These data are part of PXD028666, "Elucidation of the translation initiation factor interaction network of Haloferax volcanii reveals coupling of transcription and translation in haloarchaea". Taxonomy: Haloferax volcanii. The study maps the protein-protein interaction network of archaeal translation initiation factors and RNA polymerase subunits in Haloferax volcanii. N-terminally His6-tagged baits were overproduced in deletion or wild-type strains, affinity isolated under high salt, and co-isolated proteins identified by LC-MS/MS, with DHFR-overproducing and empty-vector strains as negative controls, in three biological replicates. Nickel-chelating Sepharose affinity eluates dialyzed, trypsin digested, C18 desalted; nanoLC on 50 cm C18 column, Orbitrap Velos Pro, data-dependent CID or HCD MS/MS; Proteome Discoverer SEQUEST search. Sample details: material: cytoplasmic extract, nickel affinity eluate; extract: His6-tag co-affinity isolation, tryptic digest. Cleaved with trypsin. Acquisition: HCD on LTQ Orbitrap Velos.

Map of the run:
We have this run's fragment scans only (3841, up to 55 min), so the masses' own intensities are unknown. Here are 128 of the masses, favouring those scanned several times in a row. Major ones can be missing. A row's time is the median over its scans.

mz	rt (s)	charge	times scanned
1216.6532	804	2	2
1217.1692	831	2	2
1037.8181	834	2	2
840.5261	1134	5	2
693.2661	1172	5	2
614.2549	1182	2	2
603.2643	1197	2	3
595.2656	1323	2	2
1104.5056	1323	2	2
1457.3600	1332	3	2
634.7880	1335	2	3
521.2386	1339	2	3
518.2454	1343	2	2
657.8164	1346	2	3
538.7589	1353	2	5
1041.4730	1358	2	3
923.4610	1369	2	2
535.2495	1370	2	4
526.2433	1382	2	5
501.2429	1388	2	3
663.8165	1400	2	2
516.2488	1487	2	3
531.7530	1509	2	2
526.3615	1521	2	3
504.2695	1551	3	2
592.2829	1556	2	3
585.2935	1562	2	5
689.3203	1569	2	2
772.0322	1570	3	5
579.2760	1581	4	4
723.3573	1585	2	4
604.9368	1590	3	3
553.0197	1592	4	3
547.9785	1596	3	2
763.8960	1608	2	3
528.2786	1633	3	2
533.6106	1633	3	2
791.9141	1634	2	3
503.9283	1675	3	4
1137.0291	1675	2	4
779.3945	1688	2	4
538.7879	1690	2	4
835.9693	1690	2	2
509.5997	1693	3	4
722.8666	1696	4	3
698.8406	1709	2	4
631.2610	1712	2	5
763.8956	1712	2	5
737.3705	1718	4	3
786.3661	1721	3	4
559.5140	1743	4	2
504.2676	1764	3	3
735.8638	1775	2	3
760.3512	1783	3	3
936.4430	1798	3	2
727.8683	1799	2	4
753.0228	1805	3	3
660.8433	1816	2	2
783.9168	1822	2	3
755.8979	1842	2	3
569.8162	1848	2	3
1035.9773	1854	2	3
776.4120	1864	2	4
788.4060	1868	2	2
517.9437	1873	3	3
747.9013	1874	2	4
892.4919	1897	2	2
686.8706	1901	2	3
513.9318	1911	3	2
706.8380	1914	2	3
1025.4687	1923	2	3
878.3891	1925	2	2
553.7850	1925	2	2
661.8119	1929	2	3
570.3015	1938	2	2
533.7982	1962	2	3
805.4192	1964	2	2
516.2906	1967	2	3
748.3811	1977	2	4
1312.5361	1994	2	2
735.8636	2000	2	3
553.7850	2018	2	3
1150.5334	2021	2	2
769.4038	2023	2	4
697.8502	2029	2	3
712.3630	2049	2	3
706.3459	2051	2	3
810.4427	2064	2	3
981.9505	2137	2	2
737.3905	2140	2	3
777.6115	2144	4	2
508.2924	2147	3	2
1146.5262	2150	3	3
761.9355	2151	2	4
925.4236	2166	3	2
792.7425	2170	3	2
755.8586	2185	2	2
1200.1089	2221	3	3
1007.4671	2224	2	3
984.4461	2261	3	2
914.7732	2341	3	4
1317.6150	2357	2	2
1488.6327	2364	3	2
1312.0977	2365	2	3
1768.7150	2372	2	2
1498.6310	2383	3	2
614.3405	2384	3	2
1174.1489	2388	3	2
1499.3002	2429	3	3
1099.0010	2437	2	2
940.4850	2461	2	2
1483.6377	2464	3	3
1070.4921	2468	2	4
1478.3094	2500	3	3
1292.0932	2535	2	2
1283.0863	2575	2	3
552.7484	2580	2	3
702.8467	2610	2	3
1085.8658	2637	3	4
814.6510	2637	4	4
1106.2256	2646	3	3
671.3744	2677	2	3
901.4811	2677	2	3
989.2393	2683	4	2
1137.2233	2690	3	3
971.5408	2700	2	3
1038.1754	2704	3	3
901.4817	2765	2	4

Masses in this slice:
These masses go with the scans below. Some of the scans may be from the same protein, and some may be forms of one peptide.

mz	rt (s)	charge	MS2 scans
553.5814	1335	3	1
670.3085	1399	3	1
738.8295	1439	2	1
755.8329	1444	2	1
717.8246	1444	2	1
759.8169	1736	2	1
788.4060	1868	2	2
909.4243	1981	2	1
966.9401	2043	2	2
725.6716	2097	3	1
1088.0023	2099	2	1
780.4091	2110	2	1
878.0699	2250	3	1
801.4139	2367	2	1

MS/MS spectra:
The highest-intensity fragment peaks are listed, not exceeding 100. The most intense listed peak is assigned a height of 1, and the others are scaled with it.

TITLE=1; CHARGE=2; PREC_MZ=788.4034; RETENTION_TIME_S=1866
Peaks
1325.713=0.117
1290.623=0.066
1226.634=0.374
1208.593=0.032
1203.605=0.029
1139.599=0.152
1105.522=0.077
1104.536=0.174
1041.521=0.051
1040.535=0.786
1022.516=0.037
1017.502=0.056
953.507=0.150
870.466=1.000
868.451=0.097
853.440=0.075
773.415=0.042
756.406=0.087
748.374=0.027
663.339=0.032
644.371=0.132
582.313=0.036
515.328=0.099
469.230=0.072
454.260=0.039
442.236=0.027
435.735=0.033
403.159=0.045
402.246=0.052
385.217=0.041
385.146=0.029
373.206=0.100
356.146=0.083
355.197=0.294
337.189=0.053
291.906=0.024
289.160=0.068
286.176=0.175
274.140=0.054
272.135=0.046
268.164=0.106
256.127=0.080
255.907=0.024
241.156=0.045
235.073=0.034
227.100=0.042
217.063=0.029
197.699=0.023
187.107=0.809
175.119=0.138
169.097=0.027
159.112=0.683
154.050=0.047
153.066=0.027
What it could be:
#1 SVVSVSM[+15.9949]PEELLNR: 99%
Assignments:
  159.112 a2
  169.097 b2-H2O
  175.119 y1
  187.107 b2
  217.063 int SM[+15.9949]-H2O
  227.100 int PE
  235.073 int SM[+15.9949]
  256.127 int SVS-H2O
  268.164 b3-H2O
  272.135 y2-NH3
  274.140 int SVS
  286.176 b3
  289.160 y2
  355.197 b4-H2O
  356.146 int PEE
  373.206 b4
  385.217 y3-NH3
  402.246 y3
  435.735 y7++
  454.260 b5-H2O
  469.230 int PEEL
  515.328 y4
  582.313 int PEELL
  644.371 y5
  756.406 parent-CH4SO++
  773.415 y6
  853.440 y7-NH3
  870.466 y7
  953.507 y8-CH4SO
  1017.502 y8
  1040.535 y9-CH4SO
  1104.536 y9
  1139.599 y10-CH4SO
  1203.605 y10
  1226.634 y11-CH4SO
  1290.623 y11

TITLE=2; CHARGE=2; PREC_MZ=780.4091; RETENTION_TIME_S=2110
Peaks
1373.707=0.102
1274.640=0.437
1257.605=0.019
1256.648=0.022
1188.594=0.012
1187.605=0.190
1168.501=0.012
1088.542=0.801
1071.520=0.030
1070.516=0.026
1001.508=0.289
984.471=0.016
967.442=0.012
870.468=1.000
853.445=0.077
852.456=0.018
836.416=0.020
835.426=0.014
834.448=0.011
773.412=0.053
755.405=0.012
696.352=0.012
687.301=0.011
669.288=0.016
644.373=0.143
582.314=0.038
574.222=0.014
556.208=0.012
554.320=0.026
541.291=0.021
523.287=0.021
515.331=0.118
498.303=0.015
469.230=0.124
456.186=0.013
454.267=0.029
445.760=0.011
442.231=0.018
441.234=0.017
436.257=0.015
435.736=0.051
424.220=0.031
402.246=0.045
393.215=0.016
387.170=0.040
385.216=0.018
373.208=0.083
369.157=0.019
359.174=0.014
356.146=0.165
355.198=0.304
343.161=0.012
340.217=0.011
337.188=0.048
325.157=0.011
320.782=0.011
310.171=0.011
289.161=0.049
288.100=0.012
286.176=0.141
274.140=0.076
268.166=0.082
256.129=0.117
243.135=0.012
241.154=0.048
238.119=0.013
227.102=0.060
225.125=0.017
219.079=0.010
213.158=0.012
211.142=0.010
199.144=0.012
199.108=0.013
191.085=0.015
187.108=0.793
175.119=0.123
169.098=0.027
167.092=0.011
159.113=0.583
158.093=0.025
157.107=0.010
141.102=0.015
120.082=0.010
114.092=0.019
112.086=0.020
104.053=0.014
Compared with scan 1, the neutral mass is about 15.99 Da lighter. The peaks in common include scan 1's y1, y2, y3, y4, y5, y6, y7 and y7++. Shifted by that mass: that scan's y8 to 1001.508, y9 to 1088.542, y10 to 1187.605, y11 to 1274.640.
What it could be:
#1 SVVSVSMPEELLNR: 99%
Assignments:
  104.053 immonium M
  112.086 immonium R-NH3
  157.107 y1-H2O
  158.093 y1-NH3
  159.113 a2
  169.098 b2-H2O
  175.119 y1
  187.108 b2
  191.085 int SM-CO
  199.108 int PE-CO
  199.144 int VV
  219.079 int SM
  225.125 int EL-H2O
  227.102 int PE
  243.135 int EL
  256.129 int SVS-H2O
  268.166 b3-H2O
  274.140 int SVS
  286.176 b3
  289.161 y2
  355.198 b4-H2O
  356.146 int PEE
  373.208 b4
  385.216 y3-NH3
  402.246 y3
  435.736 y7++
  454.267 b5-H2O
  469.230 int PEEL
  498.303 y4-NH3
  515.331 y4
  582.314 int PEELL
  644.373 y5
  696.352 int PEELLN
  755.405 y6-H2O
  773.412 y6
  852.456 y7-H2O
  853.445 y7-NH3
  870.468 y7
  1001.508 y8
  1071.520 y9-NH3
  1088.542 y9
  1187.605 y10
  1257.605 y11-NH3
  1274.640 y11
  1373.707 y12

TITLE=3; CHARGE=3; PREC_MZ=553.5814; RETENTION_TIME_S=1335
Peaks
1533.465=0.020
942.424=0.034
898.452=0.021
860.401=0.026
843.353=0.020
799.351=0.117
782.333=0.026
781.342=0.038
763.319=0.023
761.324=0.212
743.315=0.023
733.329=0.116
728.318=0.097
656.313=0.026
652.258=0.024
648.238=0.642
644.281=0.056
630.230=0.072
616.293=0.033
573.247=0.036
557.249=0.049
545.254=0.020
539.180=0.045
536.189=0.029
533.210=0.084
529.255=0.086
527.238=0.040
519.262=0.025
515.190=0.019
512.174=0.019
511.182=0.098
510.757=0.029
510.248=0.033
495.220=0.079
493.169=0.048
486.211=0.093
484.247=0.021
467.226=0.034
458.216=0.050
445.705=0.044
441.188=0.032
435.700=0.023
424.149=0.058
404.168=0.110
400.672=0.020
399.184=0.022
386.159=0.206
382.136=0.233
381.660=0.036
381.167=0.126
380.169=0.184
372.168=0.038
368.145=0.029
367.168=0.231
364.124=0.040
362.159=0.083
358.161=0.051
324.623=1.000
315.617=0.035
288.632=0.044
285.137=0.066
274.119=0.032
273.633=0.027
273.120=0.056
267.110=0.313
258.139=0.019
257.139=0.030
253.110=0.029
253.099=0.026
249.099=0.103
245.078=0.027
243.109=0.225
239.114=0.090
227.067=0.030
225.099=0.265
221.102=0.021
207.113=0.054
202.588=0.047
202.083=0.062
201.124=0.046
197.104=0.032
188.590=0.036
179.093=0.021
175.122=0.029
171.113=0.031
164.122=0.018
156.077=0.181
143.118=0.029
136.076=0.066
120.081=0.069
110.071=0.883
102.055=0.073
What it could be:
#1 HEHEDIVASNFHSH: 99%
Assignments:
  102.055 immonium E
  110.071 immonium H
  120.081 immonium F
  143.118 int VA-CO
  156.077 y1
  171.113 int VA
  202.083 int SN
  202.588 b3++
  225.099 y2-H2O
  227.067 int ED-H2O
  239.114 a2
  243.109 y2
  245.078 int ED
  249.099 b2-H2O
  257.139 int FH-CO
  267.110 b2
  273.120 int ASN
  285.137 int FH
  315.617 b5-H2O++
  324.623 b5++
  358.161 int EDI
  362.159 y3-H2O
  364.124 int HED-H2O
  372.168 int FHS
  380.169 y3
  381.167 b6++
  382.136 int HED
  386.159 b3-H2O
  404.168 b3
  486.211 int SNFH
  495.220 int HEDI
  511.182 int EHED
  527.238 y4
  533.210 b4
  630.230 b5-H2O
  648.238 b5
  728.318 y6
  733.329 a6
  743.315 b6-H2O
  761.324 b6
  781.342 y7-H2O
  799.351 y7

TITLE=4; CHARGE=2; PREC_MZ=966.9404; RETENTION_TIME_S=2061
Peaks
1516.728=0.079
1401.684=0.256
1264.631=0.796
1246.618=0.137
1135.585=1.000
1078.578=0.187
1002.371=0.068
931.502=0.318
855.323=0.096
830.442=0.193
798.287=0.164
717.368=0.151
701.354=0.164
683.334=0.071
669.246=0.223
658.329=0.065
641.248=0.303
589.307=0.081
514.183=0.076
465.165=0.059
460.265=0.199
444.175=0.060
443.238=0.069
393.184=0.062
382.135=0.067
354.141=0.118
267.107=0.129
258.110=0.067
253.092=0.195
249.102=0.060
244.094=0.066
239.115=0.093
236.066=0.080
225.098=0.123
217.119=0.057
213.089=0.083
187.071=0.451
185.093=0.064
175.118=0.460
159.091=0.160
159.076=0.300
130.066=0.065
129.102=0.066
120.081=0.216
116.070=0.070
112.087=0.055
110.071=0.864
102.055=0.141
What it could be:
#1 DAETDHEGFTLQEWVR: 99%
Assignments:
  102.055 immonium E
  110.071 immonium H
  112.087 immonium R-NH3
  120.081 immonium F
  159.076 a2
  159.091 immonium W
  175.118 y1
  187.071 b2
  225.098 int DH-CO
  239.115 int HE-CO
  253.092 int DH
  258.110 int QE
  267.107 int HE
  354.141 int TDH
  382.135 int DHE
  443.238 y3-NH3
  460.265 y3
  514.183 b5-H2O
  589.307 y4
  641.248 a6
  669.246 b6
  701.354 y11++
  717.368 y5
  798.287 b7
  830.442 y6
  931.502 y7
  1002.371 b9
  1078.578 y8
  1135.585 y9
  1246.618 y10-H2O
  1264.631 y10
  1401.684 y11
  1516.728 y12

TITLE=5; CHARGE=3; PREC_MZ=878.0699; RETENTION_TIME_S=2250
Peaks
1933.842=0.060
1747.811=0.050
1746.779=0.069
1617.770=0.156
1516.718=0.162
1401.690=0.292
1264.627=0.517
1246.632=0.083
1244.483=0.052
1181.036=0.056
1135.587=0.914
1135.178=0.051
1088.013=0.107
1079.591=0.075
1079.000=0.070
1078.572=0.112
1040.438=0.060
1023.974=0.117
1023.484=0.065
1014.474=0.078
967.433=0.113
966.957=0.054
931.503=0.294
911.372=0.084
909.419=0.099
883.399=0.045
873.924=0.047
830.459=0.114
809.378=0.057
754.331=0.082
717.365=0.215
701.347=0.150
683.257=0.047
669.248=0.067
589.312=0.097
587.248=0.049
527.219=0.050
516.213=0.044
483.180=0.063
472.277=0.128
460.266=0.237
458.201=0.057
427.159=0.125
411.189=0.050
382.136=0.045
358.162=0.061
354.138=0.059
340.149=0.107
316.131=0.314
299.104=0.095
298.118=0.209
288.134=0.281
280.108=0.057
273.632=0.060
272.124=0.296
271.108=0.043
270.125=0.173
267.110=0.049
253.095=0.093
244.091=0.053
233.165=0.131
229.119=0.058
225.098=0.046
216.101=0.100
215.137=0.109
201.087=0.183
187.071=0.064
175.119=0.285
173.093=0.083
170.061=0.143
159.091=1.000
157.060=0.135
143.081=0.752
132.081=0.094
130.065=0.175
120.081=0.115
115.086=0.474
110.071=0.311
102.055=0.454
Against scan 4, this peptide measures about 699.32 Da heavier. Recurring here: scan 4's y6, y7, y8, y9, y10, y11, y11++ and y12.
What it could be:
#1 AAEWELDAETDHEGFTLQEWVR: 99%
Assignments:
  102.055 immonium E
  110.071 immonium H
  115.086 a2
  120.081 immonium F
  143.081 b2
  159.091 immonium W
  173.093 int AE-CO
  175.119 y1
  187.071 int DA
  201.087 int AE
  215.137 int TL
  225.098 int DH-CO
  229.119 int LD
  253.095 int DH
  267.110 int HE
  272.124 b3
  288.134 int EW-CO
  298.118 int EW-H2O
  316.131 int EW
  340.149 int ELD-H2O
  354.138 int TDH
  358.162 int ELD
  382.136 int DHE
  458.201 b4
  460.266 y3
  483.180 int ETDH
  587.248 b5
  589.312 y4
  701.347 y11++
  717.365 y5
  809.378 y13++
  830.459 y6
  873.924 y14++
  909.419 y15++
  931.503 y7
  966.957 y16++
  1014.474 y17-H2O++
  1023.484 y17++
  1078.572 y8
  1079.000 y18-H2O++
  1088.013 y18++
  1135.587 y9
  1181.036 y19++
  1246.632 y10-H2O
  1264.627 y10
  1401.690 y11
  1516.718 y12
  1617.770 y13
  1746.779 y14

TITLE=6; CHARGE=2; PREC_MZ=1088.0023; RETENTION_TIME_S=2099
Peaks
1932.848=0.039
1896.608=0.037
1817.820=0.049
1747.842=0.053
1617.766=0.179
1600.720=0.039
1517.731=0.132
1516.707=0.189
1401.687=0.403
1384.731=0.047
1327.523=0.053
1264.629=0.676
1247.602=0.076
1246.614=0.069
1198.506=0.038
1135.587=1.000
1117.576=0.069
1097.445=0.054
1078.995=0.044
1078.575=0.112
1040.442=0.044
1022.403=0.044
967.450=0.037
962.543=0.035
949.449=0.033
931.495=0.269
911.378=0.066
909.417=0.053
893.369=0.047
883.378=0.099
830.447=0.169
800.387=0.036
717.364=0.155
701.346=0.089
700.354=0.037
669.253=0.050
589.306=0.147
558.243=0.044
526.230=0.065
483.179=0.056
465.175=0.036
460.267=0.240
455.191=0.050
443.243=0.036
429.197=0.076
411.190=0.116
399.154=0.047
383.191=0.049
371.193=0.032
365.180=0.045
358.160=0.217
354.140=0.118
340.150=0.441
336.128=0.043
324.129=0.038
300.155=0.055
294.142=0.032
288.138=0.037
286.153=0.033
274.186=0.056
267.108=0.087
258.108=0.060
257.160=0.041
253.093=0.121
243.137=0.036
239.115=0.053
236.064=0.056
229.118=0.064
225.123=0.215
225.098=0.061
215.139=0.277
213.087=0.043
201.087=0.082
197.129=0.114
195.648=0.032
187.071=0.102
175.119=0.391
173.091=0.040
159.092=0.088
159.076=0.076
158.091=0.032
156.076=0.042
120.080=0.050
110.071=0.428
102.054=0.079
Relative to scan 4, the neutral mass is about 242.12 Da heavier. Shared peaks include scan 4's y6, y7, y8, y9, y10, y11, y11++ and y12. Shifted by that mass: scan 4's b2 to 429.197 (b4 here), b6 to 911.378 (b8 here).
What it could be:
#1 ELDAETDHEGFTLQEWVR: 99%
Assignments:
  102.054 a1
  110.071 immonium H
  120.080 immonium F
  158.091 y1-NH3
  159.076 int DA-CO
  159.092 immonium W
  173.091 int AE-CO
  175.119 y1
  187.071 int DA
  201.087 int AE
  215.139 a2
  225.098 int DH-CO
  225.123 b2-H2O
  229.118 int LD
  239.115 int HE-CO
  243.137 b2
  253.093 int DH
  257.160 y2-NH3
  258.108 int QE
  267.108 int HE
  274.186 y2
  286.153 int WV
  300.155 int LDA
  324.129 int HEG
  336.128 int TDH-H2O
  340.150 b3-H2O
  354.140 int TDH
  358.160 b3
  371.193 int LQE
  411.190 b4-H2O
  429.197 b4
  443.243 y3-NH3
  460.267 y3
  483.179 int ETDH
  558.243 b5
  589.306 y4
  700.354 y5-NH3
  701.346 y11++
  717.364 y5
  800.387 y13-H2O++
  830.447 y6
  883.378 a8
  893.369 b8-H2O
  909.417 y15++
  911.378 b8
  931.495 y7
  1022.403 b9-H2O
  1078.575 y8
  1078.995 parent-H2O++
  1097.445 b10
  1117.576 y9-H2O
  1135.587 y9
  1246.614 y10-H2O
  1247.602 y10-NH3
  1264.629 y10
  1327.523 b12-H2O
  1401.687 y11
  1516.707 y12
  1600.720 y13-NH3
  1617.766 y13
  1817.820 y15
  1932.848 y16

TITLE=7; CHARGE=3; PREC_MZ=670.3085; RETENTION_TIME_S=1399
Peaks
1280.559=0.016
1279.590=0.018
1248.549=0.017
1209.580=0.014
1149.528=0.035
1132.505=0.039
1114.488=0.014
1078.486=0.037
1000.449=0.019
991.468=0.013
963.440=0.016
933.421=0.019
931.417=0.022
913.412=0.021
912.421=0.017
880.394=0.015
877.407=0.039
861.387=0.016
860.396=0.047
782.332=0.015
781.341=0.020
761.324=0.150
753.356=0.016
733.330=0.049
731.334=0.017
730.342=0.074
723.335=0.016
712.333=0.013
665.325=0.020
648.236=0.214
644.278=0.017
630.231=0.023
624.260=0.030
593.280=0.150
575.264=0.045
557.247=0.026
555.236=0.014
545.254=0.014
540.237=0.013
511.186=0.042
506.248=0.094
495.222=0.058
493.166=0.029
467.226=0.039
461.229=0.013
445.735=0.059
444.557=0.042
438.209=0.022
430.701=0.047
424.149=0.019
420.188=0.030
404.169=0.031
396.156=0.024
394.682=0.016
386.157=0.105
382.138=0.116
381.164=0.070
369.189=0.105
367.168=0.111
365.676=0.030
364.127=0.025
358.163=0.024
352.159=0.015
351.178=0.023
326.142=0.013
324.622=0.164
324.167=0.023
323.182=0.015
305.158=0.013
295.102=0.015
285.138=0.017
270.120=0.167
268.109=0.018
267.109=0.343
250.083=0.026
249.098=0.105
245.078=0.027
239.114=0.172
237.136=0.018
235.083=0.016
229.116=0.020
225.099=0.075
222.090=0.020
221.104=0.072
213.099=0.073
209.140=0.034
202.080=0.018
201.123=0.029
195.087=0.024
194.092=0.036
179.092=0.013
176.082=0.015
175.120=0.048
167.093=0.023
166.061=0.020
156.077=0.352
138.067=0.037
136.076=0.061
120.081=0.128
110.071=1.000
Against scan 3, the neutral mass is about 350.18 Da heavier. The peaks in common include that scan's b2, b3, b5, b5++, b6, b6++ and y1. Shifted by that mass: that scan's y2 to 593.280 (y6 here), y3 to 730.342 (y7 here), y4 to 877.407 (y8 here), y6 to 1078.486 (y10 here), y7 to 1149.528 (y11 here).
What it could be:
#1 HEHEDIVASNFHSHVGGH: 99%
Assignments:
  110.071 immonium H
  120.081 immonium F
  138.067 y1-H2O
  156.077 y1
  195.087 y2-H2O
  209.140 int HV-CO
  213.099 y2
  225.099 int HS
  237.136 int HV
  239.114 a2
  245.078 int ED
  249.098 b2-H2O
  267.109 b2
  270.120 y3
  285.138 int FH
  324.167 int SHV
  324.622 b5++
  351.178 y4-H2O
  358.163 int EDI
  364.127 int HED-H2O
  365.676 y7++
  369.189 y4
  381.164 b6++
  382.138 int HED
  386.157 b3-H2O
  404.169 b3
  420.188 int ASNF
  430.701 b7++
  461.229 int HSHV
  495.222 int HEDI
  506.248 y5
  575.264 y11++
  593.280 y6
  630.231 b5-H2O
  648.236 b5
  712.333 y7-H2O
  730.342 y7
  733.330 a6
  761.324 b6
  860.396 b7
  861.387 b15-H2O++
  877.407 y8
  913.412 b8-H2O
  931.417 b8
  1000.449 b9-H2O
  1078.486 y10
  1114.488 b10-H2O
  1132.505 b10
  1149.528 y11
  1279.590 b11

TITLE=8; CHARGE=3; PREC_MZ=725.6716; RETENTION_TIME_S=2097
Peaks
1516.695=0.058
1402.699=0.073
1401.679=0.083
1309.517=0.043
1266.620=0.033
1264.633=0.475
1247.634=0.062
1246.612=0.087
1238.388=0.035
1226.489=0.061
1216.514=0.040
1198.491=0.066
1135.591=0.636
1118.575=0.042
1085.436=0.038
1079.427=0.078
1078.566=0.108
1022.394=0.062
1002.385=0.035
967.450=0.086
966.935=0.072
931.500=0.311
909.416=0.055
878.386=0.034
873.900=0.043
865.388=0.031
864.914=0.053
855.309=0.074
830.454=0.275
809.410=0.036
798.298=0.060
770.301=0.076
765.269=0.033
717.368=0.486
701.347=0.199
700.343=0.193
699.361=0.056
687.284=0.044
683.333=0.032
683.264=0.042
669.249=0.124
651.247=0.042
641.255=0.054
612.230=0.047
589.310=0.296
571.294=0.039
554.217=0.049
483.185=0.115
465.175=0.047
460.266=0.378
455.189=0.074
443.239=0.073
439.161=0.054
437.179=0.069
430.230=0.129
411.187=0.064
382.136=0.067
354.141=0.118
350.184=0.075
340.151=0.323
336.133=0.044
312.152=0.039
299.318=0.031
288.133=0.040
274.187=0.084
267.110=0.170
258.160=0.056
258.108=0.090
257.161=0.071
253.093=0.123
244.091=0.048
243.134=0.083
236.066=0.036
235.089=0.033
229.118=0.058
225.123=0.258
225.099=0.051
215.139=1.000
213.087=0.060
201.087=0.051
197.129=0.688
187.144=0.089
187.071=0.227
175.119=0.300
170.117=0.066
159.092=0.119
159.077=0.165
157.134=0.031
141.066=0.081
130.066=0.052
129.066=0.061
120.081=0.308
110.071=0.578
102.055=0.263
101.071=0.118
Same neutral mass as scan 6, at another charge and at about the same time. The peaks in common include scan 6's y7, y8, y9, y10, y11, y11++, y12 and y15++.
What it could be:
#1 ELDAETDHEGFTLQEWVR: 99%
Assignments:
  101.071 immonium Q
  102.055 a1
  110.071 immonium H
  120.081 immonium F
  159.077 int DA-CO
  159.092 immonium W
  175.119 y1
  187.071 int DA
  201.087 int AE
  215.139 a2
  225.099 int DH-CO
  225.123 b2-H2O
  229.118 int LD
  243.134 b2
  253.093 int DH
  257.161 y2-NH3
  258.108 int QE
  267.110 int HE
  274.187 y2
  340.151 b3-H2O
  350.184 y5-H2O++
  354.141 int TDH
  382.136 int DHE
  411.187 b4-H2O
  443.239 y3-NH3
  460.266 y3
  483.185 int ETDH
  571.294 y4-H2O
  589.310 y4
  699.361 y5-H2O
  700.343 y5-NH3
  701.347 y11++
  717.368 y5
  830.454 y6
  864.914 y14-H2O++
  865.388 y14-NH3++
  873.900 y14++
  909.416 y15++
  931.500 y7
  966.935 y16++
  1022.394 b9-H2O
  1078.566 y8
  1079.427 b10-H2O
  1118.575 y9-NH3
  1135.591 y9
  1226.489 b11-H2O
  1246.612 y10-H2O
  1264.633 y10
  1401.679 y11
  1516.695 y12

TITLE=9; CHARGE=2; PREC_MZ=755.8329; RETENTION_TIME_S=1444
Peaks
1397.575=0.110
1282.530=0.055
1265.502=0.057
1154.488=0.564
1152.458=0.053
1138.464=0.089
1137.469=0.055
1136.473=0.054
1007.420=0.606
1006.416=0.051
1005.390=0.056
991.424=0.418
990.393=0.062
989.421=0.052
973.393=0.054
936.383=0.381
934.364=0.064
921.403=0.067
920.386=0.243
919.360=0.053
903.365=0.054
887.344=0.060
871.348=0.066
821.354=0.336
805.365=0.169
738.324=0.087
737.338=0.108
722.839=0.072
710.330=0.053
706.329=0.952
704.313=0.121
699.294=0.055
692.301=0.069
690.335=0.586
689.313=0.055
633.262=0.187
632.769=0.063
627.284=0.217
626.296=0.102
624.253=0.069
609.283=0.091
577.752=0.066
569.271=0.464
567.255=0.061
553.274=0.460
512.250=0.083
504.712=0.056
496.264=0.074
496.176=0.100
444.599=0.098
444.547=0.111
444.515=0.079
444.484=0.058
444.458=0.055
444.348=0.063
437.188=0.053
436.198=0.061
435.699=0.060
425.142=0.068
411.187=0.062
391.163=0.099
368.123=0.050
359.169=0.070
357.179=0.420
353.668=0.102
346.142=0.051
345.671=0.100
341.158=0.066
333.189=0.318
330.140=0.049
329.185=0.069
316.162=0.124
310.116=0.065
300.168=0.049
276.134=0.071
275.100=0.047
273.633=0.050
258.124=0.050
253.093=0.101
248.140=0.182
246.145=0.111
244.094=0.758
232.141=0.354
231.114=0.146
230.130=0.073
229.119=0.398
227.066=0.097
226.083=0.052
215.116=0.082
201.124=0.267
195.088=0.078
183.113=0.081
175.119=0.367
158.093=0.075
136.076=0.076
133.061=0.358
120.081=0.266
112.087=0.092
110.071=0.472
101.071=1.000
What it could be:
#1 IDQFADDH[+15.9949]GYTGR: 65%
Assignments:
  101.071 immonium Q
  110.071 immonium H
  112.087 immonium R-NH3
  120.081 immonium F
  136.076 immonium Y
  158.093 y1-NH3
  175.119 y1
  201.124 a2
  215.116 y2-NH3
  229.119 b2
  232.141 y2
  244.094 int DQ
  248.140 int QF-CO
  276.134 int QF
  316.162 y3-NH3
  329.185 a3
  333.189 y3
  353.668 y6++
  357.179 b3
  391.163 int DQF
  553.274 y5
  577.752 y10++
  632.769 y11-H2O++
  633.262 y11-NH3++
  699.294 y12++
  706.329 y6
  821.354 y7
  919.360 y8-NH3
  936.383 y8
  990.393 y9-NH3
  1007.420 y9
  1136.473 y10-H2O
  1137.469 y10-NH3
  1154.488 y10
  1397.575 y12

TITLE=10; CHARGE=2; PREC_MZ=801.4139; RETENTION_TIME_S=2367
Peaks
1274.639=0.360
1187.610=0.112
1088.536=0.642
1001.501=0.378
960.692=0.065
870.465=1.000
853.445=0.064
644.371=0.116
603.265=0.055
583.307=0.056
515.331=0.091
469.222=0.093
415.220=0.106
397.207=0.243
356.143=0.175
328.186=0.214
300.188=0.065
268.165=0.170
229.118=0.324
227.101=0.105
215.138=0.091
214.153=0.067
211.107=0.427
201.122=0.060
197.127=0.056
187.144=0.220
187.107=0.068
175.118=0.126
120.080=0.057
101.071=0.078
Compared with scan 2, this peptide measures about 42.01 Da heavier. Shared peaks include that scan's y1, y4, y5, y7, y8, y9, y10 and y11. Shifted by that mass: scan 2's b2 to 229.118, b3 to 328.186, b4 to 415.220.
What it could be:
#1 [+42.0106]-SVVSVSMPEELLNR: 99%
Assignments:
  175.118 y1
  187.107 int VS
  201.122 a2
  211.107 b2-H2O
  227.101 int PE
  229.118 b2
  300.188 a3
  328.186 b3
  356.143 int PEE
  397.207 b4-H2O
  415.220 b4
  515.331 y4
  583.307 b6-H2O
  644.371 y5
  853.445 y7-NH3
  870.465 y7
  1001.501 y8
  1088.536 y9
  1187.610 y10
  1274.639 y11

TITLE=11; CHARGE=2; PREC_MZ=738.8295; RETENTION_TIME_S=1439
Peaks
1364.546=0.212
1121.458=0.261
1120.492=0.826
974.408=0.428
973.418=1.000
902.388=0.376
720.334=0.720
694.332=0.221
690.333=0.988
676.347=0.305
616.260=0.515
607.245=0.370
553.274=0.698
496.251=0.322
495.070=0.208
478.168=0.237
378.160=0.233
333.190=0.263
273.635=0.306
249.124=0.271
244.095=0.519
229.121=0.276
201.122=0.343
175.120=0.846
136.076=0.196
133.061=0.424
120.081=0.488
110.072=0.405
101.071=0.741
What it could be:
#1 IDQFAD[-18.0106]DHGYTGR: 45%
#2 IDQFADD[-18.0106]HGYTGR: 45%
Assignments (first sequence):
  101.071 immonium Q
  110.072 immonium H
  120.081 immonium F
  136.076 immonium Y
  175.120 y1
  201.122 a2
  229.121 b2
  244.095 int DQ
  333.190 y3
  496.251 y4
  553.274 y5
  616.260 y11-NH3++
  690.333 y6
  902.388 y8
  973.418 y9
  1120.492 y10

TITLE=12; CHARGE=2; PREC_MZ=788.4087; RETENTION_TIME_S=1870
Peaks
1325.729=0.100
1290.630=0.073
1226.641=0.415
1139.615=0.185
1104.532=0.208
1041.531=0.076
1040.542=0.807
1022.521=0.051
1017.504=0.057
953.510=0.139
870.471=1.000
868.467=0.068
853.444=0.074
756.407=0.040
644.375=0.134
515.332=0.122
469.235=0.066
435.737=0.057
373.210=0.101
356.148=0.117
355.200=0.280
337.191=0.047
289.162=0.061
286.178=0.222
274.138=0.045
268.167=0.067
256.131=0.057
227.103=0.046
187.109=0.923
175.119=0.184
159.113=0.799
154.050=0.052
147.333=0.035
The same precursor as scan 1 and at about the same time. Shared peaks include that scan's y2, y4, y5, y7, y7++, y8, y9 and y11.
What it could be:
#1 SVVSVSM[+15.9949]PEELLNR: 99%
Assignments:
  159.113 a2
  175.119 y1
  187.109 b2
  227.103 int PE
  256.131 int SVS-H2O
  268.167 b3-H2O
  274.138 int SVS
  286.178 b3
  289.162 y2
  355.200 b4-H2O
  356.148 int PEE
  373.210 b4
  435.737 y7++
  515.332 y4
  644.375 y5
  756.407 parent-CH4SO++
  853.444 y7-NH3
  870.471 y7
  953.510 y8-CH4SO
  1017.504 y8
  1040.542 y9-CH4SO
  1104.532 y9
  1139.615 y10-CH4SO
  1226.641 y11-CH4SO
  1290.630 y11

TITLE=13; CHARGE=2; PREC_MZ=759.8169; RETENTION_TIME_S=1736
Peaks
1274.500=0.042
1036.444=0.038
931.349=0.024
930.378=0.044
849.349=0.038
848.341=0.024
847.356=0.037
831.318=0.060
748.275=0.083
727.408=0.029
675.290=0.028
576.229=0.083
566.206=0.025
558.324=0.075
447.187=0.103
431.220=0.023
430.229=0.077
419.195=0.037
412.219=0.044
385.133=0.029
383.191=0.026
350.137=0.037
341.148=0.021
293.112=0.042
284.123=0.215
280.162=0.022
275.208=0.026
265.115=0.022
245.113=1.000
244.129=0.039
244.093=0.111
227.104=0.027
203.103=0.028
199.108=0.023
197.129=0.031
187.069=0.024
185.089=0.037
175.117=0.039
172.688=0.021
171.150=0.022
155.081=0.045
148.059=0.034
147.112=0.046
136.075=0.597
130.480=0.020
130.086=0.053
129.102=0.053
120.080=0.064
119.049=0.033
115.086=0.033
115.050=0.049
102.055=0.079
What it could be:
#1 VPGEYEGDTYYPE: 99%
Assignments:
  102.055 immonium E
  136.075 immonium Y
  148.059 y1
  155.081 int PG
  187.069 int GE
  197.129 b2
  227.104 y2-H2O
  245.113 y2
  265.115 int TY
  284.123 int PGE
  293.112 int EY
  383.191 b4
  447.187 int PGEY
  576.229 int PGEYE
  675.290 b6
  847.356 b8
  930.378 b9-H2O
  1274.500 b11

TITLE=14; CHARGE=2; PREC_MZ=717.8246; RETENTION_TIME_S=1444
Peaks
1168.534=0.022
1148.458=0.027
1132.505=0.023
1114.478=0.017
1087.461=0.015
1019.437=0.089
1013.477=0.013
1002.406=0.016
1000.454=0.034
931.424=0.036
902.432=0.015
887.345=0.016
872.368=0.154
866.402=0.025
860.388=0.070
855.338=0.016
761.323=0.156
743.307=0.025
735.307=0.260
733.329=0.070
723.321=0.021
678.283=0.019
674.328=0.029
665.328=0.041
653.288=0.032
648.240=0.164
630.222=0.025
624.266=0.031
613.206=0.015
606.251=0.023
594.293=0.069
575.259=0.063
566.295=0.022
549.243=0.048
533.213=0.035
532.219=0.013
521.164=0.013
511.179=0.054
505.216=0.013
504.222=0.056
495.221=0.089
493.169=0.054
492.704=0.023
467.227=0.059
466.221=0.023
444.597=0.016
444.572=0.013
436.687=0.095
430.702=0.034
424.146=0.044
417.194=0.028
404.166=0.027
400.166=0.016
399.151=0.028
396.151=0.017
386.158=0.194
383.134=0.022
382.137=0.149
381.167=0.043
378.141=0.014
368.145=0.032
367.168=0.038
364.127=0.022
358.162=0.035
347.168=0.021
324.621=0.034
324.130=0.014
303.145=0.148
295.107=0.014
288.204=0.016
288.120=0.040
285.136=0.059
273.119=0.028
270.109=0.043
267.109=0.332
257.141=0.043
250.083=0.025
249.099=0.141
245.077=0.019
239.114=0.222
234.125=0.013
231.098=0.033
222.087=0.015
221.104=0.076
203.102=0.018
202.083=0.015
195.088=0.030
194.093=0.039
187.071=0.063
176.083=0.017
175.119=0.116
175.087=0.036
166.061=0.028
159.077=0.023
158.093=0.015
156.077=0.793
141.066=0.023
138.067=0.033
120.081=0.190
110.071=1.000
Against scan 3, this peptide measures about 224.09 Da lighter. Recurring here: that scan's b2, b3, b4, b5, b6, b6++ and y1. Shifted by that mass: that scan's y4 to 303.145 (y2 here), y6 to 504.222 (y4 here), y7 to 575.259 (y5 here).
What it could be:
#1 HEHEDIVASNFH: 99%
Assignments:
  110.071 immonium H
  120.081 immonium F
  138.067 y1-H2O
  141.066 int AS-H2O
  156.077 y1
  159.077 int AS
  202.083 int SN
  239.114 a2
  245.077 int ED
  249.099 b2-H2O
  267.109 b2
  273.119 int ASN
  285.136 y2-H2O
  303.145 y2
  358.162 int EDI
  364.127 int HED-H2O
  378.141 int EHE-H2O
  381.167 b6++
  382.137 int HED
  386.158 b3-H2O
  396.151 int EHE
  400.166 y3-NH3
  404.166 b3
  417.194 y3
  430.702 b7++
  466.221 b8++
  495.221 int HEDI
  504.222 y4
  505.216 a4
  511.179 int EHED
  533.213 b4
  575.259 y5
  630.222 b5-H2O
  648.240 b5
  674.328 y6
  733.329 a6
  743.307 b6-H2O
  761.323 b6
  860.388 b7
  902.432 y8
  931.424 b8
  1000.454 b9-H2O
  1013.477 y9-H2O
  1114.478 b10-H2O
  1132.505 b10
  1168.534 y10

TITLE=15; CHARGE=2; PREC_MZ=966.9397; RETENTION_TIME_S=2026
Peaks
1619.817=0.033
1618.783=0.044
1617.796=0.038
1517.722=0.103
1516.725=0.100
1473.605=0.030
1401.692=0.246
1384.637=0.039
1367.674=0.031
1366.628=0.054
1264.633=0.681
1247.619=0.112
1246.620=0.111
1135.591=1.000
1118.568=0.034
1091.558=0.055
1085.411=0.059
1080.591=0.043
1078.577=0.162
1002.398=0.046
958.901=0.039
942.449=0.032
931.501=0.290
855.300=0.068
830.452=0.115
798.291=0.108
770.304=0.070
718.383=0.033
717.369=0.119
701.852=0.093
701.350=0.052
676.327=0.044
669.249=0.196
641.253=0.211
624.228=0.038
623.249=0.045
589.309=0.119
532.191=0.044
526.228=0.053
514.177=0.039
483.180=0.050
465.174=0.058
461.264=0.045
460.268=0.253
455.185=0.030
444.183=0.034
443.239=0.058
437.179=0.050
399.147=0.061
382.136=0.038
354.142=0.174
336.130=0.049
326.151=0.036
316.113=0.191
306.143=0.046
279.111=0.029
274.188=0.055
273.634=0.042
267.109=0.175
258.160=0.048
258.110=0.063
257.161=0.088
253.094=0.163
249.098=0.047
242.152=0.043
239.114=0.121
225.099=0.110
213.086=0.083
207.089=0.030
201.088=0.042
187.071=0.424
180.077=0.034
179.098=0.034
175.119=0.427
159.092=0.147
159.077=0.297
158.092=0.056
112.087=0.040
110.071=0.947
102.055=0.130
Same precursor as scan 4. Recurring here: that scan's y6, y7, y8, y9, y10, y11, y11++ and y12.
What it could be:
#1 DAETDHEGFTLQEWVR: 99%
Assignments:
  102.055 immonium E
  110.071 immonium H
  112.087 immonium R-NH3
  158.092 y1-NH3
  159.077 a2
  159.092 immonium W
  175.119 y1
  187.071 b2
  201.088 int AE
  225.099 int DH-CO
  239.114 int HE-CO
  242.152 int LQ
  249.098 int HE-H2O
  253.094 int DH
  257.161 y2-NH3
  258.110 int QE
  267.109 int HE
  274.188 y2
  306.143 int GFT
  316.113 b3
  336.130 int TDH-H2O
  354.142 int TDH
  382.136 int DHE
  399.147 b4-H2O
  443.239 y3-NH3
  460.268 y3
  483.180 int ETDH
  514.177 b5-H2O
  532.191 b5
  589.309 y4
  641.253 a6
  669.249 b6
  701.350 y11++
  717.369 y5
  798.291 b7
  830.452 y6
  931.501 y7
  1078.577 y8
  1085.411 b10-H2O
  1118.568 y9-NH3
  1135.591 y9
  1246.620 y10-H2O
  1247.619 y10-NH3
  1264.633 y10
  1401.692 y11
  1473.605 b13
  1516.725 y12
  1517.722 y12 13C

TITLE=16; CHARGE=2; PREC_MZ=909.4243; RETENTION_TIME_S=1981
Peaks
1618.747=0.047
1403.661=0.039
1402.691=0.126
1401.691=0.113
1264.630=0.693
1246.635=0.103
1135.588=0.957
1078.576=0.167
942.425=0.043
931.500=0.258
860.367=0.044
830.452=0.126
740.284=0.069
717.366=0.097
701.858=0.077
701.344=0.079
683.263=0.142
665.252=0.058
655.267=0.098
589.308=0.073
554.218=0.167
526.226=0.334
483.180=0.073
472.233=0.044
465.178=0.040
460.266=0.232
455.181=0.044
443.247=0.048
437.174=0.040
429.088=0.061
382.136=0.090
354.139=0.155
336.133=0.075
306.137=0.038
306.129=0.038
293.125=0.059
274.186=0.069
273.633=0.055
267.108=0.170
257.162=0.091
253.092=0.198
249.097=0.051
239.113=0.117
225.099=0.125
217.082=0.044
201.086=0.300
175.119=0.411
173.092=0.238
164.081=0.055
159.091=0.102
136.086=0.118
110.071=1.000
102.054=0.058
Compared with scan 15, the neutral mass is about 115.03 Da lighter. Recurring here: that scan's y5, y6, y7, y8, y9, y10, y11 and y11++. Moved by the same mass: that scan's b3 to 201.086 (b2 here), b6 to 554.218 (b5 here), b7 to 683.263 (b6 here).
What it could be:
#1 AETDHEGFTLQEWVR: 99%
Assignments:
  102.054 immonium E
  110.071 immonium H
  159.091 immonium W
  173.092 a2
  175.119 y1
  201.086 b2
  217.082 int TD
  225.099 int DH-CO
  239.113 int HE-CO
  249.097 int HE-H2O
  253.092 int DH
  257.162 y2-NH3
  267.108 int HE
  274.186 y2
  336.133 int TDH-H2O
  354.139 int TDH
  382.136 int DHE
  460.266 y3
  483.180 int ETDH
  526.226 a5
  554.218 b5
  589.308 y4
  655.267 a6
  665.252 b6-H2O
  683.263 b6
  701.344 y11++
  717.366 y5
  740.284 b7
  830.452 y6
  931.500 y7
  1078.576 y8
  1135.588 y9
  1264.630 y10
  1401.691 y11
  1402.691 y11 13C

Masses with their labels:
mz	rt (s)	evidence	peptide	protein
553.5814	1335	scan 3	HEHEDIVASNFHSH	nikR
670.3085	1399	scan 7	HEHEDIVASNFHSHVGGH	nikR
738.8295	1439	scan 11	IDQFAD[-18.0106]DHGYTGR (site uncertain)	nikR
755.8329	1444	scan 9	IDQFADDH[+15.9949]GYTGR (uncertain)	nikR, if the peptide is right
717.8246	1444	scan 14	HEHEDIVASNFH	nikR
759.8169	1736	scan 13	VPGEYEGDTYYPE	hdrA
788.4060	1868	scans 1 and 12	SVVSVSM[+15.9949]PEELLNR	nikR
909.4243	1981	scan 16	AETDHEGFTLQEWVR	hdrA
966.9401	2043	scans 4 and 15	DAETDHEGFTLQEWVR	hdrA
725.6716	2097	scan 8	ELDAETDHEGFTLQEWVR	hdrA
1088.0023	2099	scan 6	ELDAETDHEGFTLQEWVR	hdrA
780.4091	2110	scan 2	SVVSVSMPEELLNR	nikR
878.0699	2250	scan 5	AAEWELDAETDHEGFTLQEWVR	hdrA
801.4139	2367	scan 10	[+42.0106]-SVVSVSMPEELLNR	nikR

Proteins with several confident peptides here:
- Scans 1, 2, 3, 7, 10, 11, 12 and 14: 5 peptides of Putative nickel-responsive regulator (nikR, A0A558G1C1). These scans cover residues 2-28 and 77-94 of its 142 residues. Scan 9 may belong here too.
- Scans 4, 5, 6, 8, 13, 15 and 16: 5 peptides of Dihydrofolate reductase HdrA (hdrA, P15093). These scans cover residues 121-133 and 136-157 of its 162 residues.